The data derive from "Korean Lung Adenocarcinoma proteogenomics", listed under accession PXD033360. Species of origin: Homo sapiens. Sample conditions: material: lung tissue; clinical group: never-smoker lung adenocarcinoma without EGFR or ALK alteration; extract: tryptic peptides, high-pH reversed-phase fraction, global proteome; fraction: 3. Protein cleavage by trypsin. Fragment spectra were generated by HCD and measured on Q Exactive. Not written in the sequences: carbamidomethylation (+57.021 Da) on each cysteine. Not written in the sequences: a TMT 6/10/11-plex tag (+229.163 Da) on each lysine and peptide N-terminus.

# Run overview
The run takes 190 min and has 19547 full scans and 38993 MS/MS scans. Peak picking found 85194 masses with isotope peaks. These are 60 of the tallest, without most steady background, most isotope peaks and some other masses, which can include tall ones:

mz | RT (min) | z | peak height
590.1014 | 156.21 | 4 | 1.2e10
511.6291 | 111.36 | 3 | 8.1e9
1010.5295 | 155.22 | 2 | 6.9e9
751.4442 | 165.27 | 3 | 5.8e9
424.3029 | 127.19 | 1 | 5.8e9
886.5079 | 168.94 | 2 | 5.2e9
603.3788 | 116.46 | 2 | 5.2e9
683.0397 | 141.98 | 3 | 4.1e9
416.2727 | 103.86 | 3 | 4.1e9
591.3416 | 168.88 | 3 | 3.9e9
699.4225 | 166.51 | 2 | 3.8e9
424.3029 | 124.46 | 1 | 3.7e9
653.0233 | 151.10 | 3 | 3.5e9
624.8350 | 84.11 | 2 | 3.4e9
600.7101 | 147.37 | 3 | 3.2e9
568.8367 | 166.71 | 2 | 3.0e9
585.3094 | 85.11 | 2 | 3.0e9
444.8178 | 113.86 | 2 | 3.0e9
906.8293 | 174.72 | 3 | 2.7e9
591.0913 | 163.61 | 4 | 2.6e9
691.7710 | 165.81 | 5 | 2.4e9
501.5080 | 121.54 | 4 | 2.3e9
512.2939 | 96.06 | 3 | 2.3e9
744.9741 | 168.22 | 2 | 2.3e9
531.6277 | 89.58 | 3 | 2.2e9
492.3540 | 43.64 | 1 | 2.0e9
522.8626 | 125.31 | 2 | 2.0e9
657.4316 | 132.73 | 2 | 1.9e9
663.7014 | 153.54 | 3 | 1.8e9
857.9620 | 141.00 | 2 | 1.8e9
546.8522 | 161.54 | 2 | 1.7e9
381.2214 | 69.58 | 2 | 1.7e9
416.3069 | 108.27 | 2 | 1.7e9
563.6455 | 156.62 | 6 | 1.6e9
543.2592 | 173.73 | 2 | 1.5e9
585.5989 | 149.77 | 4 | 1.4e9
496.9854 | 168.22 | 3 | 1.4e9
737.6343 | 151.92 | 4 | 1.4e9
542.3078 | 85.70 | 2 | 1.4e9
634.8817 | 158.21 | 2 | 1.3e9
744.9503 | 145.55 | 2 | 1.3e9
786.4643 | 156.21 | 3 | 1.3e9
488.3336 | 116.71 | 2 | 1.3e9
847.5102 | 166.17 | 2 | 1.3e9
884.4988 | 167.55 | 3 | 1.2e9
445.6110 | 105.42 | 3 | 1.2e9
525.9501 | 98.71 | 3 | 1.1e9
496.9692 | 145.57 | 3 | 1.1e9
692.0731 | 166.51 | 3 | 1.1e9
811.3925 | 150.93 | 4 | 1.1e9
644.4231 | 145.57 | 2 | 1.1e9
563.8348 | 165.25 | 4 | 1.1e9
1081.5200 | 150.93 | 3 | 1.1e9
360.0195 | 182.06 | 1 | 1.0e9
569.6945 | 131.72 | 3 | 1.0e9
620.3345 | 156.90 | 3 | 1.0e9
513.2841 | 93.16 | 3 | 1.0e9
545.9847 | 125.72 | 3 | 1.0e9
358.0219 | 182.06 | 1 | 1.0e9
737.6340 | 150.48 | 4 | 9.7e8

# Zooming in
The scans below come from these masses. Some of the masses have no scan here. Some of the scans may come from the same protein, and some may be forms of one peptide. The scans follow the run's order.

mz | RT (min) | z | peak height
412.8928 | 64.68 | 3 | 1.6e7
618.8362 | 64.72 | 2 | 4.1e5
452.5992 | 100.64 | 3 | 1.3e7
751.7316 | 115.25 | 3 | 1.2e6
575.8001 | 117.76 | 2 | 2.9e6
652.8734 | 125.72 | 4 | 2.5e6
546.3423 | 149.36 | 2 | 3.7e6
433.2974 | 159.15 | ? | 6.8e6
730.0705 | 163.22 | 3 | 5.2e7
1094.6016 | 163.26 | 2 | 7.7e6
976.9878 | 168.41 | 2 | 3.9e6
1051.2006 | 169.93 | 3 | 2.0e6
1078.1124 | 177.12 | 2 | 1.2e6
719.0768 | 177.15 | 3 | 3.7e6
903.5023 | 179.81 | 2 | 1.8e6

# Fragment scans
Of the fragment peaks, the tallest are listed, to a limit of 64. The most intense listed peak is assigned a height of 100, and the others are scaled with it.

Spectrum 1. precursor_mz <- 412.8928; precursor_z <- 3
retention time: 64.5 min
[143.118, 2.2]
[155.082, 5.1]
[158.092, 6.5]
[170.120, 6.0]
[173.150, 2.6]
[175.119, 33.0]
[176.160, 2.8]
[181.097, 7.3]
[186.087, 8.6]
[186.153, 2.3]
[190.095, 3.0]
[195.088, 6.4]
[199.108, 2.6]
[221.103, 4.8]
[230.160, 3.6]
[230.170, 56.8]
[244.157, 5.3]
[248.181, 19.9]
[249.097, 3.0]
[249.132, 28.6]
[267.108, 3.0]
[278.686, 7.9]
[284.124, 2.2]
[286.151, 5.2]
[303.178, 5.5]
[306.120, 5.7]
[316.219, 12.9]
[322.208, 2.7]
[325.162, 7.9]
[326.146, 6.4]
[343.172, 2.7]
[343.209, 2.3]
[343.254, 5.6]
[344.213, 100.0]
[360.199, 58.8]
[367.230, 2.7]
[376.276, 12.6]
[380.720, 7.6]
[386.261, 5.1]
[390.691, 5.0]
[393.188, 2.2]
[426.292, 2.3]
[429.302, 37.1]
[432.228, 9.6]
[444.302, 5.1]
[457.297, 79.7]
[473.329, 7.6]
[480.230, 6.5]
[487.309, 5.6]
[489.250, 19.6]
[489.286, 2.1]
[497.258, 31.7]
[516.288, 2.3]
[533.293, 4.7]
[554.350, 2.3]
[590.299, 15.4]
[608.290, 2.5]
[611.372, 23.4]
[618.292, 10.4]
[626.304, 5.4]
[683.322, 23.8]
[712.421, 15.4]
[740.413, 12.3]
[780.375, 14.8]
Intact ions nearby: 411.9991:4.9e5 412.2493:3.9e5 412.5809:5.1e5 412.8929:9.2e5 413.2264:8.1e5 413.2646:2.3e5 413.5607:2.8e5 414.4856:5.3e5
Call: NLPGEHGQR (very high)
Source protein: Fibronectin (FN1, P02751)
Fragment assignments: 344.213 -> b1, 457.297 -> b2, 360.199 -> y3, 230.170 -> intact tag, 429.302 -> a2, 175.119 -> y1, 497.258 -> y4, 249.132 -> y4++, 683.322 -> y6, 611.372 -> b4, 712.421 -> a5, 780.375 -> y7, 316.219 -> a1, 740.413 -> b5, 186.087 -> internal-GQ, 480.230 -> y4-NH3, 158.092 -> y1-NH3, 195.088 -> internal-HG, 303.178 -> y2, 626.304 -> y5, 286.151 -> y2-NH3, 155.082 -> internal-PG, 390.691 -> y7++, 249.097 -> internal-EH-H2O, 267.108 -> internal-EH, 343.172 -> y3-NH3, 608.290 -> y5-H2O, 554.350 -> b3, 284.124 -> internal-PGE

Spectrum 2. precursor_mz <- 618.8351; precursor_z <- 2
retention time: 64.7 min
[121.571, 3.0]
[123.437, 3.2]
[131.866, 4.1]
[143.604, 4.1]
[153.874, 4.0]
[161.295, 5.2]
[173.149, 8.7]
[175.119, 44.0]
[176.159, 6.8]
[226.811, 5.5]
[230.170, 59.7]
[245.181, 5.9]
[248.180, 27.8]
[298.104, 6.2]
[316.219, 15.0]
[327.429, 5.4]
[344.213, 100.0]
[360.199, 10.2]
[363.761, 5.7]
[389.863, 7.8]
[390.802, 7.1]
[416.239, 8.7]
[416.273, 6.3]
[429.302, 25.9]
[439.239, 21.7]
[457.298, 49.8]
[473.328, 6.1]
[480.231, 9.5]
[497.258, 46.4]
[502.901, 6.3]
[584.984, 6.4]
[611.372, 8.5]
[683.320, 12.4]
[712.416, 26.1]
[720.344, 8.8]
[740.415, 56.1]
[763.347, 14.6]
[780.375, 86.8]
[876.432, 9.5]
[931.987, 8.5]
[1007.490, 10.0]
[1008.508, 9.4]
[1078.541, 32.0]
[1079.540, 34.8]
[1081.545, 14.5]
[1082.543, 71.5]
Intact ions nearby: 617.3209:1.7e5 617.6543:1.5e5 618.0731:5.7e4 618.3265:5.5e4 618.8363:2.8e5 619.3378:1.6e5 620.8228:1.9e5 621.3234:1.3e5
The same neutral mass as scan 1, in a different charge state and at about the same time. Recurring here: scan 1's b2, b4, b5, y1, y3, y4, y6 and y7.
Call: NLPGEHGQR (very high)
Source protein: Fibronectin (FN1, P02751)
Fragment assignments: 344.213 -> b1, 780.375 -> y7, 230.170 -> intact tag, 740.415 -> b5, 457.298 -> b2, 497.258 -> y4, 175.119 -> y1, 712.416 -> a5, 429.302 -> a2, 439.239 -> b6++, 316.219 -> a1, 763.347 -> y7-NH3, 683.320 -> y6, 360.199 -> y3, 480.231 -> y4-NH3, 876.432 -> y8-NH3, 611.372 -> b4

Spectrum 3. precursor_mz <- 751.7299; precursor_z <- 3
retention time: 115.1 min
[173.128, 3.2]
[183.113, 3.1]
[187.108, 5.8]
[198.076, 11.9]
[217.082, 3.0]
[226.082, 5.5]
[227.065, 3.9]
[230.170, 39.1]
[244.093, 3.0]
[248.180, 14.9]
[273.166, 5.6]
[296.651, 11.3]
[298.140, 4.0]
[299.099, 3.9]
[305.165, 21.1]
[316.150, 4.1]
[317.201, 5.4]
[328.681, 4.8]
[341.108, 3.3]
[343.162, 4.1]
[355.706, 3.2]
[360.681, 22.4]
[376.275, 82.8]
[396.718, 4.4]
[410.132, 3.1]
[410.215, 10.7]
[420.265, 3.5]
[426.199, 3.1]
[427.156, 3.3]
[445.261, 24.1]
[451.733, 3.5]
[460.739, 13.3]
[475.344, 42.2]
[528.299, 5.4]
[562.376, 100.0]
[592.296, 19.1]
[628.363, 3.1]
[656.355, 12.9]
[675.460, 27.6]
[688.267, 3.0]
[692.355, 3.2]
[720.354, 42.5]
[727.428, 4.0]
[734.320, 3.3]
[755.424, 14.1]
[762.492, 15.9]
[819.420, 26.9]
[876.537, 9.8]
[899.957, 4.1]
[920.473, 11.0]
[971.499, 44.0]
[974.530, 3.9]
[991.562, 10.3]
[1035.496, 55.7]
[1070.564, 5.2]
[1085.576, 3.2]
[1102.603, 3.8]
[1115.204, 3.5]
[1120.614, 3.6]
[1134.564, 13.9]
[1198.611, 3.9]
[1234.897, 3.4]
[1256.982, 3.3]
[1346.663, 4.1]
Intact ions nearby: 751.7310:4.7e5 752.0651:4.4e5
Call: SQM(+15.99)QVTDVQDNSISVK (very high)
Source protein: Fibronectin (FN1, P02751)
Fragment assignments: 562.376 -> y3, 376.275 -> y1, 1035.496 -> b7, 971.499 -> b7-CH4SO, 720.354 -> b4, 475.344 -> y2, 230.170 -> intact tag, 675.460 -> y4, 819.420 -> b5, 445.261 -> b2, 592.296 -> b3, 762.492 -> y5, 755.424 -> b5-CH4SO, 1134.564 -> b8, 656.355 -> b4-CH4SO, 920.473 -> b6, 991.562 -> y7, 876.537 -> y6, 187.108 -> internal-SV, 528.299 -> b3-CH4SO, 317.201 -> b1, 1070.564 -> b8-CH4SO, 316.150 -> internal-VTD, 343.162 -> internal-DVQ, 298.140 -> internal-VTD-H2O, 974.530 -> y7-NH3, 1102.603 -> y8-NH3, 692.355 -> a4, 217.082 -> internal-TD, 244.093 -> internal-QD

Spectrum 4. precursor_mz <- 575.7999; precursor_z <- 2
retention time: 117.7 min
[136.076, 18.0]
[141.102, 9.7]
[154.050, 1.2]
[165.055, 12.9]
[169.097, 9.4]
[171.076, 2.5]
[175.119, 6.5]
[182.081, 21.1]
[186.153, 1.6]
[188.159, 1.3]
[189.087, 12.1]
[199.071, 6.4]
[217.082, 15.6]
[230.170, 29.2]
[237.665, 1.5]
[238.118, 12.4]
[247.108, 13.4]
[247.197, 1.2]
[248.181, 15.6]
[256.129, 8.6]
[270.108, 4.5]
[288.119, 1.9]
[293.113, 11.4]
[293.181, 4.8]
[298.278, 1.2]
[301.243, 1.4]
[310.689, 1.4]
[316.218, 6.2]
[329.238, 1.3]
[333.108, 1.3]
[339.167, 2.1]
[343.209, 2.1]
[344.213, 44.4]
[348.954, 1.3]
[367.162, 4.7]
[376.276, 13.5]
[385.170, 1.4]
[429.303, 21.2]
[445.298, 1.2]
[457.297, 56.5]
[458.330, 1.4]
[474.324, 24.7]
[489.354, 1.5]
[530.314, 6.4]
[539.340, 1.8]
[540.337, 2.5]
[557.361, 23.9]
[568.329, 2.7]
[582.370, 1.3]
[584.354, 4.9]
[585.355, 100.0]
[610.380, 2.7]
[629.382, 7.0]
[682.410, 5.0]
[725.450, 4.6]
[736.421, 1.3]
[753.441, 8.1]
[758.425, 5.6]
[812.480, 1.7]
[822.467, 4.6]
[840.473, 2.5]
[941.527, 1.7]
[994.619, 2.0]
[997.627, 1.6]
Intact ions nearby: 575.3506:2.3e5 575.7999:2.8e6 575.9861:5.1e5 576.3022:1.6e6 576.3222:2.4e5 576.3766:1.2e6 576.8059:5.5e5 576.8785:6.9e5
Call: NLQPASEY (very high)
Source protein: Fibronectin (FN1, P02751)
Fragment assignments: 585.355 -> b3, 457.297 -> b2, 344.213 -> b1, 230.170 -> intact tag, 557.361 -> a3, 429.303 -> a2, 182.081 -> y1, 136.076 -> Y immonium, 217.082 -> internal-SE, 238.118 -> internal-PAS-H2O, 189.087 -> internal-SE-CO, 293.113 -> y2-H2O, 141.102 -> internal-PA-CO, 169.097 -> internal-PA, 256.129 -> internal-PAS, 753.441 -> b5, 199.071 -> internal-SE-H2O, 316.218 -> a1, 682.410 -> b4, 822.467 -> b6-H2O, 725.450 -> a5, 270.108 -> internal-ASE-H2O, 568.329 -> b3-NH3, 840.473 -> b6, 288.119 -> internal-ASE, 812.480 -> a6, 385.170 -> internal-PASE, 736.421 -> b5-NH3

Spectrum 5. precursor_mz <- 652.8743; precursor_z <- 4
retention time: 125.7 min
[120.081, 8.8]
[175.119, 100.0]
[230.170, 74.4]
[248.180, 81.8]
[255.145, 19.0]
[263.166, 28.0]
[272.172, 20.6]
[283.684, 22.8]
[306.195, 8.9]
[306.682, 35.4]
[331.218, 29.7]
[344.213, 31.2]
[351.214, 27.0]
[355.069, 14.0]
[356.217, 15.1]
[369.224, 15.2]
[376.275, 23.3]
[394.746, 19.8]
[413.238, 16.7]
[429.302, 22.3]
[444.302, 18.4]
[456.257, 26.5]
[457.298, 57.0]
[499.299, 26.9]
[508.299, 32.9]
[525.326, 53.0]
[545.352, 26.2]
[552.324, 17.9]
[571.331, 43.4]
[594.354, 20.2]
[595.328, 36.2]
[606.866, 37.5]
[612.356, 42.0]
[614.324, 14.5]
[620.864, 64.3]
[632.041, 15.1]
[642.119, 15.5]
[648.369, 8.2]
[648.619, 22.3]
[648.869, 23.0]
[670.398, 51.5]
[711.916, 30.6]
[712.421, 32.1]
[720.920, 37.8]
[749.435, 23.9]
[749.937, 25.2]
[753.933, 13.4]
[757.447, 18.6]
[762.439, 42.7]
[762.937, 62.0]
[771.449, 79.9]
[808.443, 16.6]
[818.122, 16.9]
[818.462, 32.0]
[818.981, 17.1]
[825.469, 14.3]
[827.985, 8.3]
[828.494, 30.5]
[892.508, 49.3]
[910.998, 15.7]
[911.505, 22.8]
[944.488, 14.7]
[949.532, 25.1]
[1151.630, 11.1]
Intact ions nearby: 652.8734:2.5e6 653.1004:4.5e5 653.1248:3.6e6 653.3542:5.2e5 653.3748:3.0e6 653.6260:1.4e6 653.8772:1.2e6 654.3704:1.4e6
Call: TLTSRPAQGVVTTLENVSPPRR (very high)
Source protein: Fibronectin (FN1, P02751)
Fragment assignments: 175.119 -> y1, 771.449 -> b13++, 230.170 -> intact tag, 620.864 -> b10++, 762.937 -> b13-H2O++ isotope, 525.326 -> y4, 670.398 -> b11++, 892.508 -> b15++, 571.331 -> b9++, 762.439 -> b13-H2O++, 612.356 -> y5, 720.920 -> b12++, 595.328 -> y5-NH3, 306.682 -> y5++, 508.299 -> y4-NH3, 712.421 -> b12-H2O++ isotope, 711.916 -> b12-H2O++, 331.218 -> b1, 263.166 -> y4++, 351.214 -> internal-PPR, 545.352 -> b3, 949.532 -> b16++, 648.869 -> precursor-NH3++++ isotope, 911.505 -> y17++ isotope, 648.619 -> precursor-NH3++++, 394.746 -> b5++, 444.302 -> b2, 818.981 -> b14-H2O++, 413.238 -> y7++, 808.443 -> y7-NH3, 910.998 -> y17++, 356.217 -> y6++, 825.469 -> y7, 827.985 -> b14++, 648.369 -> precursor-H2O++++

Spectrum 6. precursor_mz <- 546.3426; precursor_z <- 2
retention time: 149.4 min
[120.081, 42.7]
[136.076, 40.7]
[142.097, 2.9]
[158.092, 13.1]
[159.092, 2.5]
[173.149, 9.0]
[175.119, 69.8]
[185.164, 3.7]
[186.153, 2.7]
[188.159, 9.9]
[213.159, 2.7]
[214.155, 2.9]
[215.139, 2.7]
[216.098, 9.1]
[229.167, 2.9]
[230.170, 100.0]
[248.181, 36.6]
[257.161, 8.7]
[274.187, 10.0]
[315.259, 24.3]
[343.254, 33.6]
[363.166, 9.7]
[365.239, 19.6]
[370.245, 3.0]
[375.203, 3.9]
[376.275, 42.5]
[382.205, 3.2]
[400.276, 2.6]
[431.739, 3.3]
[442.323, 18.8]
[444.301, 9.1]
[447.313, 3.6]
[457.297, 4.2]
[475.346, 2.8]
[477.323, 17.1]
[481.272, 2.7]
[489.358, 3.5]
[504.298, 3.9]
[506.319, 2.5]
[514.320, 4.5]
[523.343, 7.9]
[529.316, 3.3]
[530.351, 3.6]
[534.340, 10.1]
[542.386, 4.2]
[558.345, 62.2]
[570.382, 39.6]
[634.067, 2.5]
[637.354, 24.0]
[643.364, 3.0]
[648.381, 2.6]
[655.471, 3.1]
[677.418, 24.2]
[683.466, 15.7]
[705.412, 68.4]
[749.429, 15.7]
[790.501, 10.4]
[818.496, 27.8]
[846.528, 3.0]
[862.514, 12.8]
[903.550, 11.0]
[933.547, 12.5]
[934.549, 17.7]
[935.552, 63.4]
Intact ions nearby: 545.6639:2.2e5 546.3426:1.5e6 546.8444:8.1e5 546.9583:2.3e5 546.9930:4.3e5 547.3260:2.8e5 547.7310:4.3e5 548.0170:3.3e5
Call: LTNFLVR (very high)
Source protein: Fibronectin (FN1, P02751)
Fragment assignments: 230.170 -> intact tag, 175.119 -> y1, 705.412 -> b4, 558.345 -> b3, 120.081 -> F immonium, 343.254 -> b1, 818.496 -> b5, 315.259 -> a1, 677.418 -> a4, 749.429 -> y6, 158.092 -> y1-NH3, 790.501 -> a5, 534.340 -> y4, 274.187 -> y2, 363.166 -> internal-TNF, 444.301 -> b2, 257.161 -> y2-NH3, 375.203 -> internal-NFL, 530.351 -> a3, 370.245 -> y3-NH3, 648.381 -> y5

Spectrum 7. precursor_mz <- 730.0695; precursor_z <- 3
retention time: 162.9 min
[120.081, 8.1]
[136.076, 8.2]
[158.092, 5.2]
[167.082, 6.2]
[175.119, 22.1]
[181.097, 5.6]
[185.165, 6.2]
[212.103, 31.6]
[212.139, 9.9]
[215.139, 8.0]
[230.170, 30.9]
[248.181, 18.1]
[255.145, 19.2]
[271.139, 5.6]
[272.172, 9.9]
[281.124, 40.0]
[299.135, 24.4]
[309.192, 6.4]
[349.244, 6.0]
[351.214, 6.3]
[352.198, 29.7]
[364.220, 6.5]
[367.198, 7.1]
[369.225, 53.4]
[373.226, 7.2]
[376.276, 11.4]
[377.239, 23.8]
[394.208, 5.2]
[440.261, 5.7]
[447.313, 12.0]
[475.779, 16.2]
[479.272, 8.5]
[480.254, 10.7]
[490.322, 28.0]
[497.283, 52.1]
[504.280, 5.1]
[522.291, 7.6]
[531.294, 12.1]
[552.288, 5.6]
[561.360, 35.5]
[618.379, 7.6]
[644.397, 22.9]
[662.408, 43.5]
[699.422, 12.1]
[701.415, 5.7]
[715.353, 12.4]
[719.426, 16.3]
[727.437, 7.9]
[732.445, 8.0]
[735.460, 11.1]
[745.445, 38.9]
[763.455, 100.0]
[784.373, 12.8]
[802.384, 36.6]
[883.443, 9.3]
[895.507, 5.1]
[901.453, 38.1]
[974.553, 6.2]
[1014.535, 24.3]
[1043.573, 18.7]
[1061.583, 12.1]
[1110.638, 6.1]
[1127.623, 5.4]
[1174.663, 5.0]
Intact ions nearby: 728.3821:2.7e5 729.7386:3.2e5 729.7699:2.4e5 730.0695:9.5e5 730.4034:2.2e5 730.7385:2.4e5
Call: FLATTPNSLLVSW(+31.99)QPPR (high)
Source protein: Fibronectin (FN1, P02751)
Fragment assignments: 763.455 -> b5, 369.225 -> y3, 497.283 -> y4, 662.408 -> b4, 281.124 -> internal-PNS-H2O, 745.445 -> b5-H2O, 901.453 -> y7, 802.384 -> y6, 561.360 -> b3, 212.103 -> internal-PN, 230.170 -> intact tag, 352.198 -> y3-NH3, 490.322 -> b2, 299.135 -> internal-PNS, 1014.535 -> y8, 377.239 -> b1, 644.397 -> b4-H2O, 175.119 -> y1, 255.145 -> y2-NH3, 1043.573 -> b8-H2O, 784.373 -> y6-H2O, 715.353 -> y5, 1061.583 -> b8, 735.460 -> a5, 480.254 -> y4-NH3, 272.172 -> y2, 883.443 -> y7-H2O, 479.272 -> y4-H2O, 120.081 -> F immonium, 351.214 -> y3-H2O, 974.553 -> b7, 349.244 -> a1, 1127.623 -> y9, 158.092 -> y1-NH3, 1174.663 -> b9

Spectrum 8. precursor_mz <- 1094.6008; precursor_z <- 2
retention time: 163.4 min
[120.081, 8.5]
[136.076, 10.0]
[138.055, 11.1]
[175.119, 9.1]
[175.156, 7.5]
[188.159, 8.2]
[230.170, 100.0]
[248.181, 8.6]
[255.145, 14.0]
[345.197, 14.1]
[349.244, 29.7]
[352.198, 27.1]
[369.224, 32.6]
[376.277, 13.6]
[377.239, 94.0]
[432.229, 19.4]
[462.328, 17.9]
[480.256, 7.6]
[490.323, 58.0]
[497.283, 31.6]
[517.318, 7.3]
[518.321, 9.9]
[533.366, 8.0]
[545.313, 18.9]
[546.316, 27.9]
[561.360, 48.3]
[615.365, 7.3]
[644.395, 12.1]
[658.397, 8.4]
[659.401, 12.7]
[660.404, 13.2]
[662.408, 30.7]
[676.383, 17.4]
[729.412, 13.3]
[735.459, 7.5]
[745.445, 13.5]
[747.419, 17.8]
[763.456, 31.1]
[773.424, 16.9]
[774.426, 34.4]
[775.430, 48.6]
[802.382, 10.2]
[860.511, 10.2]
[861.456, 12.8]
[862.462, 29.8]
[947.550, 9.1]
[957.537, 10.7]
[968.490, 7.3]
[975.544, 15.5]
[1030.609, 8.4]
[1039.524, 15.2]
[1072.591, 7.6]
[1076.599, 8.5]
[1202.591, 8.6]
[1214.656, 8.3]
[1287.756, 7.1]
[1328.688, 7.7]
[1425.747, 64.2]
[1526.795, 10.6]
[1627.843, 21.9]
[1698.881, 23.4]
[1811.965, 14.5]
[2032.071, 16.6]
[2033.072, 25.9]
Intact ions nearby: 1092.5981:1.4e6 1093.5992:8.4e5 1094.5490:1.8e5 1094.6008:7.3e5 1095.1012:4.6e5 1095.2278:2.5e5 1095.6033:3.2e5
The same neutral mass as scan 7, in a different charge state and at about the same time. Recurring here: scan 7's b2, b3, b4, b5, y1, y3, y4 and y6.
Call: FLATTPNSLLVSW(+31.99)QPPR (high)
Source protein: Fibronectin (FN1, P02751)
Fragment assignments: 230.170 -> intact tag, 377.239 -> b1, 1425.747 -> y12, 490.323 -> b2, 561.360 -> b3, 369.224 -> y3, 497.283 -> y4, 763.456 -> b5, 662.408 -> b4, 349.244 -> a1, 352.198 -> y3-NH3, 1698.881 -> y15, 1627.843 -> y14, 462.328 -> a2, 1811.965 -> y16, 255.145 -> y2-NH3, 745.445 -> b5-H2O, 644.395 -> b4-H2O, 1526.795 -> y13, 860.511 -> b6, 802.382 -> y6, 175.119 -> y1, 120.081 -> F immonium, 1214.656 -> y10, 533.366 -> a3, 1328.688 -> y11, 480.256 -> y4-NH3, 735.459 -> a5, 1287.756 -> b10

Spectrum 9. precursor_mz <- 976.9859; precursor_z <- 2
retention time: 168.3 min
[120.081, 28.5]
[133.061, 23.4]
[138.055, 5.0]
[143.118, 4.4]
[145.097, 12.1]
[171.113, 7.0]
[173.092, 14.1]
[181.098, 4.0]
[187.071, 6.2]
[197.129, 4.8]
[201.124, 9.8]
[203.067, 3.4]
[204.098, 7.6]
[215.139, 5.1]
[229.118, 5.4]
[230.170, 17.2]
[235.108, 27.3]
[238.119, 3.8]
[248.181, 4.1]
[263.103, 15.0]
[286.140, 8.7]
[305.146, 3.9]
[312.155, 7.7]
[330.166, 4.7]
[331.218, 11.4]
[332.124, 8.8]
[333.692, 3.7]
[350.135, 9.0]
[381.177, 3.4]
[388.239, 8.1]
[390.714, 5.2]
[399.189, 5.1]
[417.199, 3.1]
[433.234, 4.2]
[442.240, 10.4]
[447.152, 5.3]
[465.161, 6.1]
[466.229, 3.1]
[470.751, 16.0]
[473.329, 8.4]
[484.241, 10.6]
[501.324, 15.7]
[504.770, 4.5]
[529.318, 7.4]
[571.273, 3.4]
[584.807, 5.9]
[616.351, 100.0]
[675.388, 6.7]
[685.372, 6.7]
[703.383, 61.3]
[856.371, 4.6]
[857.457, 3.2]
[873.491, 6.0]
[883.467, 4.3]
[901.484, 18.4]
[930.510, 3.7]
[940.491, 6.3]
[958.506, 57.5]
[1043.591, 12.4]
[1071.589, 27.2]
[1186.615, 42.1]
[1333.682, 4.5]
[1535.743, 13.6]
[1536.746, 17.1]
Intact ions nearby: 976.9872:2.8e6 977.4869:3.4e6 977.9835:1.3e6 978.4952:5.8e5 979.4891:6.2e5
Call: TGLDSPTGIDFSDITAN (very high)
Source protein: Fibronectin (FN1, P02751)
Fragment assignments: 616.351 -> b4, 703.383 -> b5, 958.506 -> b8, 1186.615 -> b10, 120.081 -> F immonium, 235.108 -> internal-FS, 1071.589 -> b9, 133.061 -> y1, 901.484 -> b7, 230.170 -> intact tag, 1536.746 -> b13 isotope, 501.324 -> b3, 263.103 -> internal-DF, 173.092 -> internal-TA, 1535.743 -> b13, 1043.591 -> a9, 145.097 -> internal-TA-CO, 331.218 -> b1, 484.241 -> internal-PTGID, 201.124 -> internal-LD-CO, 350.135 -> internal-DFS, 332.124 -> internal-DFS-H2O, 286.140 -> internal-GLD, 473.329 -> a3, 388.239 -> b2, 312.155 -> internal-DIT-H2O, 204.098 -> y2, 171.113 -> internal-GL, 685.372 -> b5-H2O, 675.388 -> a5, 940.491 -> b8-H2O, 187.071 -> y2-NH3, 465.161 -> internal-DFSD, 873.491 -> a7, 229.118 -> internal-LD, 215.139 -> internal-IT, 197.129 -> internal-IT-H2O, 330.166 -> internal-DIT, 1333.682 -> b11, 143.118 -> internal-GL-CO, 883.467 -> b7-H2O, 305.146 -> y3, 930.510 -> a8, 203.067 -> internal-DS, 417.199 -> internal-SDIT

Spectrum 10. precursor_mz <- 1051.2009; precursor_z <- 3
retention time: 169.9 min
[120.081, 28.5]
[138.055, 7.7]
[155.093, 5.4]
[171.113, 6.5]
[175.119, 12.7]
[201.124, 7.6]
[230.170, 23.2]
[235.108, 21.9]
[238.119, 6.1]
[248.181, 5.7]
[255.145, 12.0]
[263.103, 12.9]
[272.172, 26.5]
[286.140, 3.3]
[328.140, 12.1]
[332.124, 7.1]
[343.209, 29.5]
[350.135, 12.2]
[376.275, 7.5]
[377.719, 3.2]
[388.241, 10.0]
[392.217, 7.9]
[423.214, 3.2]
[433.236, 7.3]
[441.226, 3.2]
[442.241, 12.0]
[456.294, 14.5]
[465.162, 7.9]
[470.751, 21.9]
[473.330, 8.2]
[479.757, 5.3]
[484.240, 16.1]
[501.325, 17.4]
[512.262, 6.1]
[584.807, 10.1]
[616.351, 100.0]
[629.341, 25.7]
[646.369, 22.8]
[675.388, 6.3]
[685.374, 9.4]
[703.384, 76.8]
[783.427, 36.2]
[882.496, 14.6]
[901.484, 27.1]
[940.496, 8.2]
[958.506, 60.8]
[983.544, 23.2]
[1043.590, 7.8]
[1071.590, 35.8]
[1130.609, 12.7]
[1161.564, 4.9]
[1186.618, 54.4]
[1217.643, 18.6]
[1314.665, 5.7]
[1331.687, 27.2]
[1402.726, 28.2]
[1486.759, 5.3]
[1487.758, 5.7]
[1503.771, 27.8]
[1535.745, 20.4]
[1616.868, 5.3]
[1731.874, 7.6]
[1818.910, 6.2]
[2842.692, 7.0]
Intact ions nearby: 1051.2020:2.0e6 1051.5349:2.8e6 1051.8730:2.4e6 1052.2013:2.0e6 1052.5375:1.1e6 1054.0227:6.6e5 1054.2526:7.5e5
Compared with scan 9, the neutral mass is about 1198.62 Da heavier. Recurring here: scan 9's b3, b4, b5, b7, b8, b9, b10 and b13. Shifted by that mass: scan 9's y1 to 1331.687 (y11 here), y2 to 1402.726 (y12 here), y3 to 1503.771 (y13 here).
Call: TGLDSPTGIDFSDITANSFTVHW(+3.99)IAPR (high)
Source protein: Fibronectin (FN1, P02751)
Fragment assignments: 616.351 -> b4, 703.384 -> b5, 958.506 -> b8, 1186.618 -> b10, 783.427 -> y6, 1071.590 -> b9, 343.209 -> y3, 120.081 -> F immonium, 1402.726 -> y12, 1503.771 -> y13, 1331.687 -> y11, 901.484 -> b7, 272.172 -> y2, 629.341 -> y5-NH3, 983.544 -> y8, 230.170 -> intact tag, 646.369 -> y5, 235.108 -> internal-FS, 1535.745 -> b13, 1217.643 -> y10, 501.325 -> b3, 484.240 -> internal-PTGID, 882.496 -> y7, 456.294 -> y4, 263.103 -> internal-DF, 175.119 -> y1, 1130.609 -> y9, 350.135 -> internal-DFS, 328.140 -> internal-HW(+3.99), 255.145 -> y2-NH3, 388.241 -> b2, 685.374 -> b5-H2O, 940.496 -> b8-H2O, 473.330 -> a3, 465.162 -> internal-DFSD, 392.217 -> y6++, 1043.590 -> a9, 201.124 -> internal-TV, 1731.874 -> y15, 433.236 -> y7-NH3++, 332.124 -> internal-DFS-H2O, 171.113 -> internal-GL, 675.388 -> a5, 1818.910 -> y16, 512.262 -> internal-HW(+3.99)IA, 1314.665 -> y11-NH3, 1487.758 -> y13-NH3 isotope, 1616.868 -> y14, 1486.759 -> y13-NH3, 286.140 -> internal-GLD, 441.226 -> internal-HW(+3.99)I

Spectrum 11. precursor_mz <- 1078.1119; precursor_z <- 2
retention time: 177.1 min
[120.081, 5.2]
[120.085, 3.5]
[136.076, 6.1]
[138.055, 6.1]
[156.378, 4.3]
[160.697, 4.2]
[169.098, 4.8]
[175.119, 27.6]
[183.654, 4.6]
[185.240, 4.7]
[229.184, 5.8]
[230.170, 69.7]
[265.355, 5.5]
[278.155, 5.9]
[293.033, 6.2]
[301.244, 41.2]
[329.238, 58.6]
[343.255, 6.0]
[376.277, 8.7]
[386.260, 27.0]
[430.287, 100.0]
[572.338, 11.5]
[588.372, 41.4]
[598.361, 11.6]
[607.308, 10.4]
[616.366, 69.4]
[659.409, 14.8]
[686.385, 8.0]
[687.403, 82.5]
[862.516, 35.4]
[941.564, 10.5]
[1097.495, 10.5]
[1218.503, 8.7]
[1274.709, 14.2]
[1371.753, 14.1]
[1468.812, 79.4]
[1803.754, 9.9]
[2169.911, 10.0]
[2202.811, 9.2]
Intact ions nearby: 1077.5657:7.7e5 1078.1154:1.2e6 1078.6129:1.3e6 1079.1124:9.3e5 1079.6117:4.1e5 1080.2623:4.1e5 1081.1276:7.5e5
Call: VTWAPPPSIDLTNFLVR (very high)
Source protein: Fibronectin (FN1, P02751)
Fragment assignments: 430.287 -> b2, 687.403 -> b4, 1468.812 -> y13, 230.170 -> intact tag, 616.366 -> b3, 329.238 -> b1, 588.372 -> a3, 301.244 -> a1, 862.516 -> y7, 175.119 -> y1, 659.409 -> a4, 1274.709 -> y11, 1371.753 -> y12, 598.361 -> b3-H2O, 607.308 -> internal-PPPSID, 686.385 -> y12++, 120.081 -> F immonium, 169.098 -> internal-AP

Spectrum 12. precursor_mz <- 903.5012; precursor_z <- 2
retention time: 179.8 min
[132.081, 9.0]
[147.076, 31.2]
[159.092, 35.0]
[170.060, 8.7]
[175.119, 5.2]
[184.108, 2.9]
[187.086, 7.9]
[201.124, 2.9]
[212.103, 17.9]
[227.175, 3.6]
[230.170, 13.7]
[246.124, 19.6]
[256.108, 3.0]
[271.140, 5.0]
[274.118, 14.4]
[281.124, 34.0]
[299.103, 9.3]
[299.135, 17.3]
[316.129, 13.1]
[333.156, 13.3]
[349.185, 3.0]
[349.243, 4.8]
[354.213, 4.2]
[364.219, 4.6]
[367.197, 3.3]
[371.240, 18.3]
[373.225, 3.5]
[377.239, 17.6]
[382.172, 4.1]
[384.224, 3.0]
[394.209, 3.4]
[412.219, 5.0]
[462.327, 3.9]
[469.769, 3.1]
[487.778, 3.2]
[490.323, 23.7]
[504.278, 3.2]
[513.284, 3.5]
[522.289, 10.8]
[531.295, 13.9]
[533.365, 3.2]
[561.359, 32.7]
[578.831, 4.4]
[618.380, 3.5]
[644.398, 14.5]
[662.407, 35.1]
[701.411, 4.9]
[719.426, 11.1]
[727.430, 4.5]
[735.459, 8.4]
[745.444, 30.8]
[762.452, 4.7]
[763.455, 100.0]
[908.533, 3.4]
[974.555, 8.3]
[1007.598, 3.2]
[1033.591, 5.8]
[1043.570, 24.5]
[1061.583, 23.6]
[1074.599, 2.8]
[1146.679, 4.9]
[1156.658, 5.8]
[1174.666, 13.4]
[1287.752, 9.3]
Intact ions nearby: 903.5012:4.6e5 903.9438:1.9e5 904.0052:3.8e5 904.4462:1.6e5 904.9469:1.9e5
Compared with scan 7, the neutral mass is about 382.20 Da lighter. The peaks in common include scan 7's b1, b2, b3, b4, b5, b7, b8 and b9. Moved by the same mass: scan 7's y5 to 333.156 (y2 here).
Call: FLATTPNSLLVSWQ (very high)
Source protein: Fibronectin (FN1, P02751)
Fragment assignments: 763.455 -> b5, 662.407 -> b4, 159.092 -> W immonium, 281.124 -> internal-PNS-H2O, 561.359 -> b3, 147.076 -> y1, 745.444 -> b5-H2O, 490.323 -> b2, 1061.583 -> b8, 246.124 -> internal-SW-CO, 212.103 -> internal-PN, 377.239 -> b1, 299.135 -> internal-PNS, 644.398 -> b4-H2O, 274.118 -> internal-SW, 230.170 -> intact tag, 1174.666 -> b9, 333.156 -> y2, 316.129 -> y2-NH3, 1287.752 -> b10, 735.459 -> a5, 974.555 -> b7, 1033.591 -> a8, 1156.658 -> b9-H2O, 412.219 -> internal-PNSL, 1146.679 -> a9, 349.243 -> a1, 462.327 -> a2, 227.175 -> internal-LL, 533.365 -> a3, 256.108 -> internal-SW-H2O, 184.108 -> internal-PN-CO, 201.124 -> internal-SL

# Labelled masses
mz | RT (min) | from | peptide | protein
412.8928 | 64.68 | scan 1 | NLPGEHGQR | FN1
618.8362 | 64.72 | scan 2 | NLPGEHGQR | FN1
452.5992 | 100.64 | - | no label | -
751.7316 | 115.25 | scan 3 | SQM(+15.99)QVTDVQDNSISVK | FN1
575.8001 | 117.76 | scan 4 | NLQPASEY | FN1
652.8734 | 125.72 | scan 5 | TLTSRPAQGVVTTLENVSPPRR | FN1
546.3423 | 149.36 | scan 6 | LTNFLVR | FN1
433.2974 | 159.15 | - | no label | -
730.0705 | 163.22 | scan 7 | FLATTPNSLLVSW(+31.99)QPPR | FN1
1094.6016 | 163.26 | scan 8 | FLATTPNSLLVSW(+31.99)QPPR | FN1
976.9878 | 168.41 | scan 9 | TGLDSPTGIDFSDITAN | FN1
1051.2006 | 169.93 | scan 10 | TGLDSPTGIDFSDITANSFTVHW(+3.99)IAPR | FN1
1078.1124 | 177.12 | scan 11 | VTWAPPPSIDLTNFLVR | FN1
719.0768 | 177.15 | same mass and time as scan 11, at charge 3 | VTWAPPPSIDLTNFLVR | FN1
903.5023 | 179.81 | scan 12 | FLATTPNSLLVSWQ | FN1

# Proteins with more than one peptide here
- Scans 1, 2, 3, 4, 5, 6, 7, 8, 9, 10, 11 and 12: 10 peptides of Fibronectin (FN1, P02751). These scans cover residues 945-953, 1055-1062, 1376-1392, 1447-1473, 1637-1652, 1889-1910 and 2002-2018 of its 2477 residues.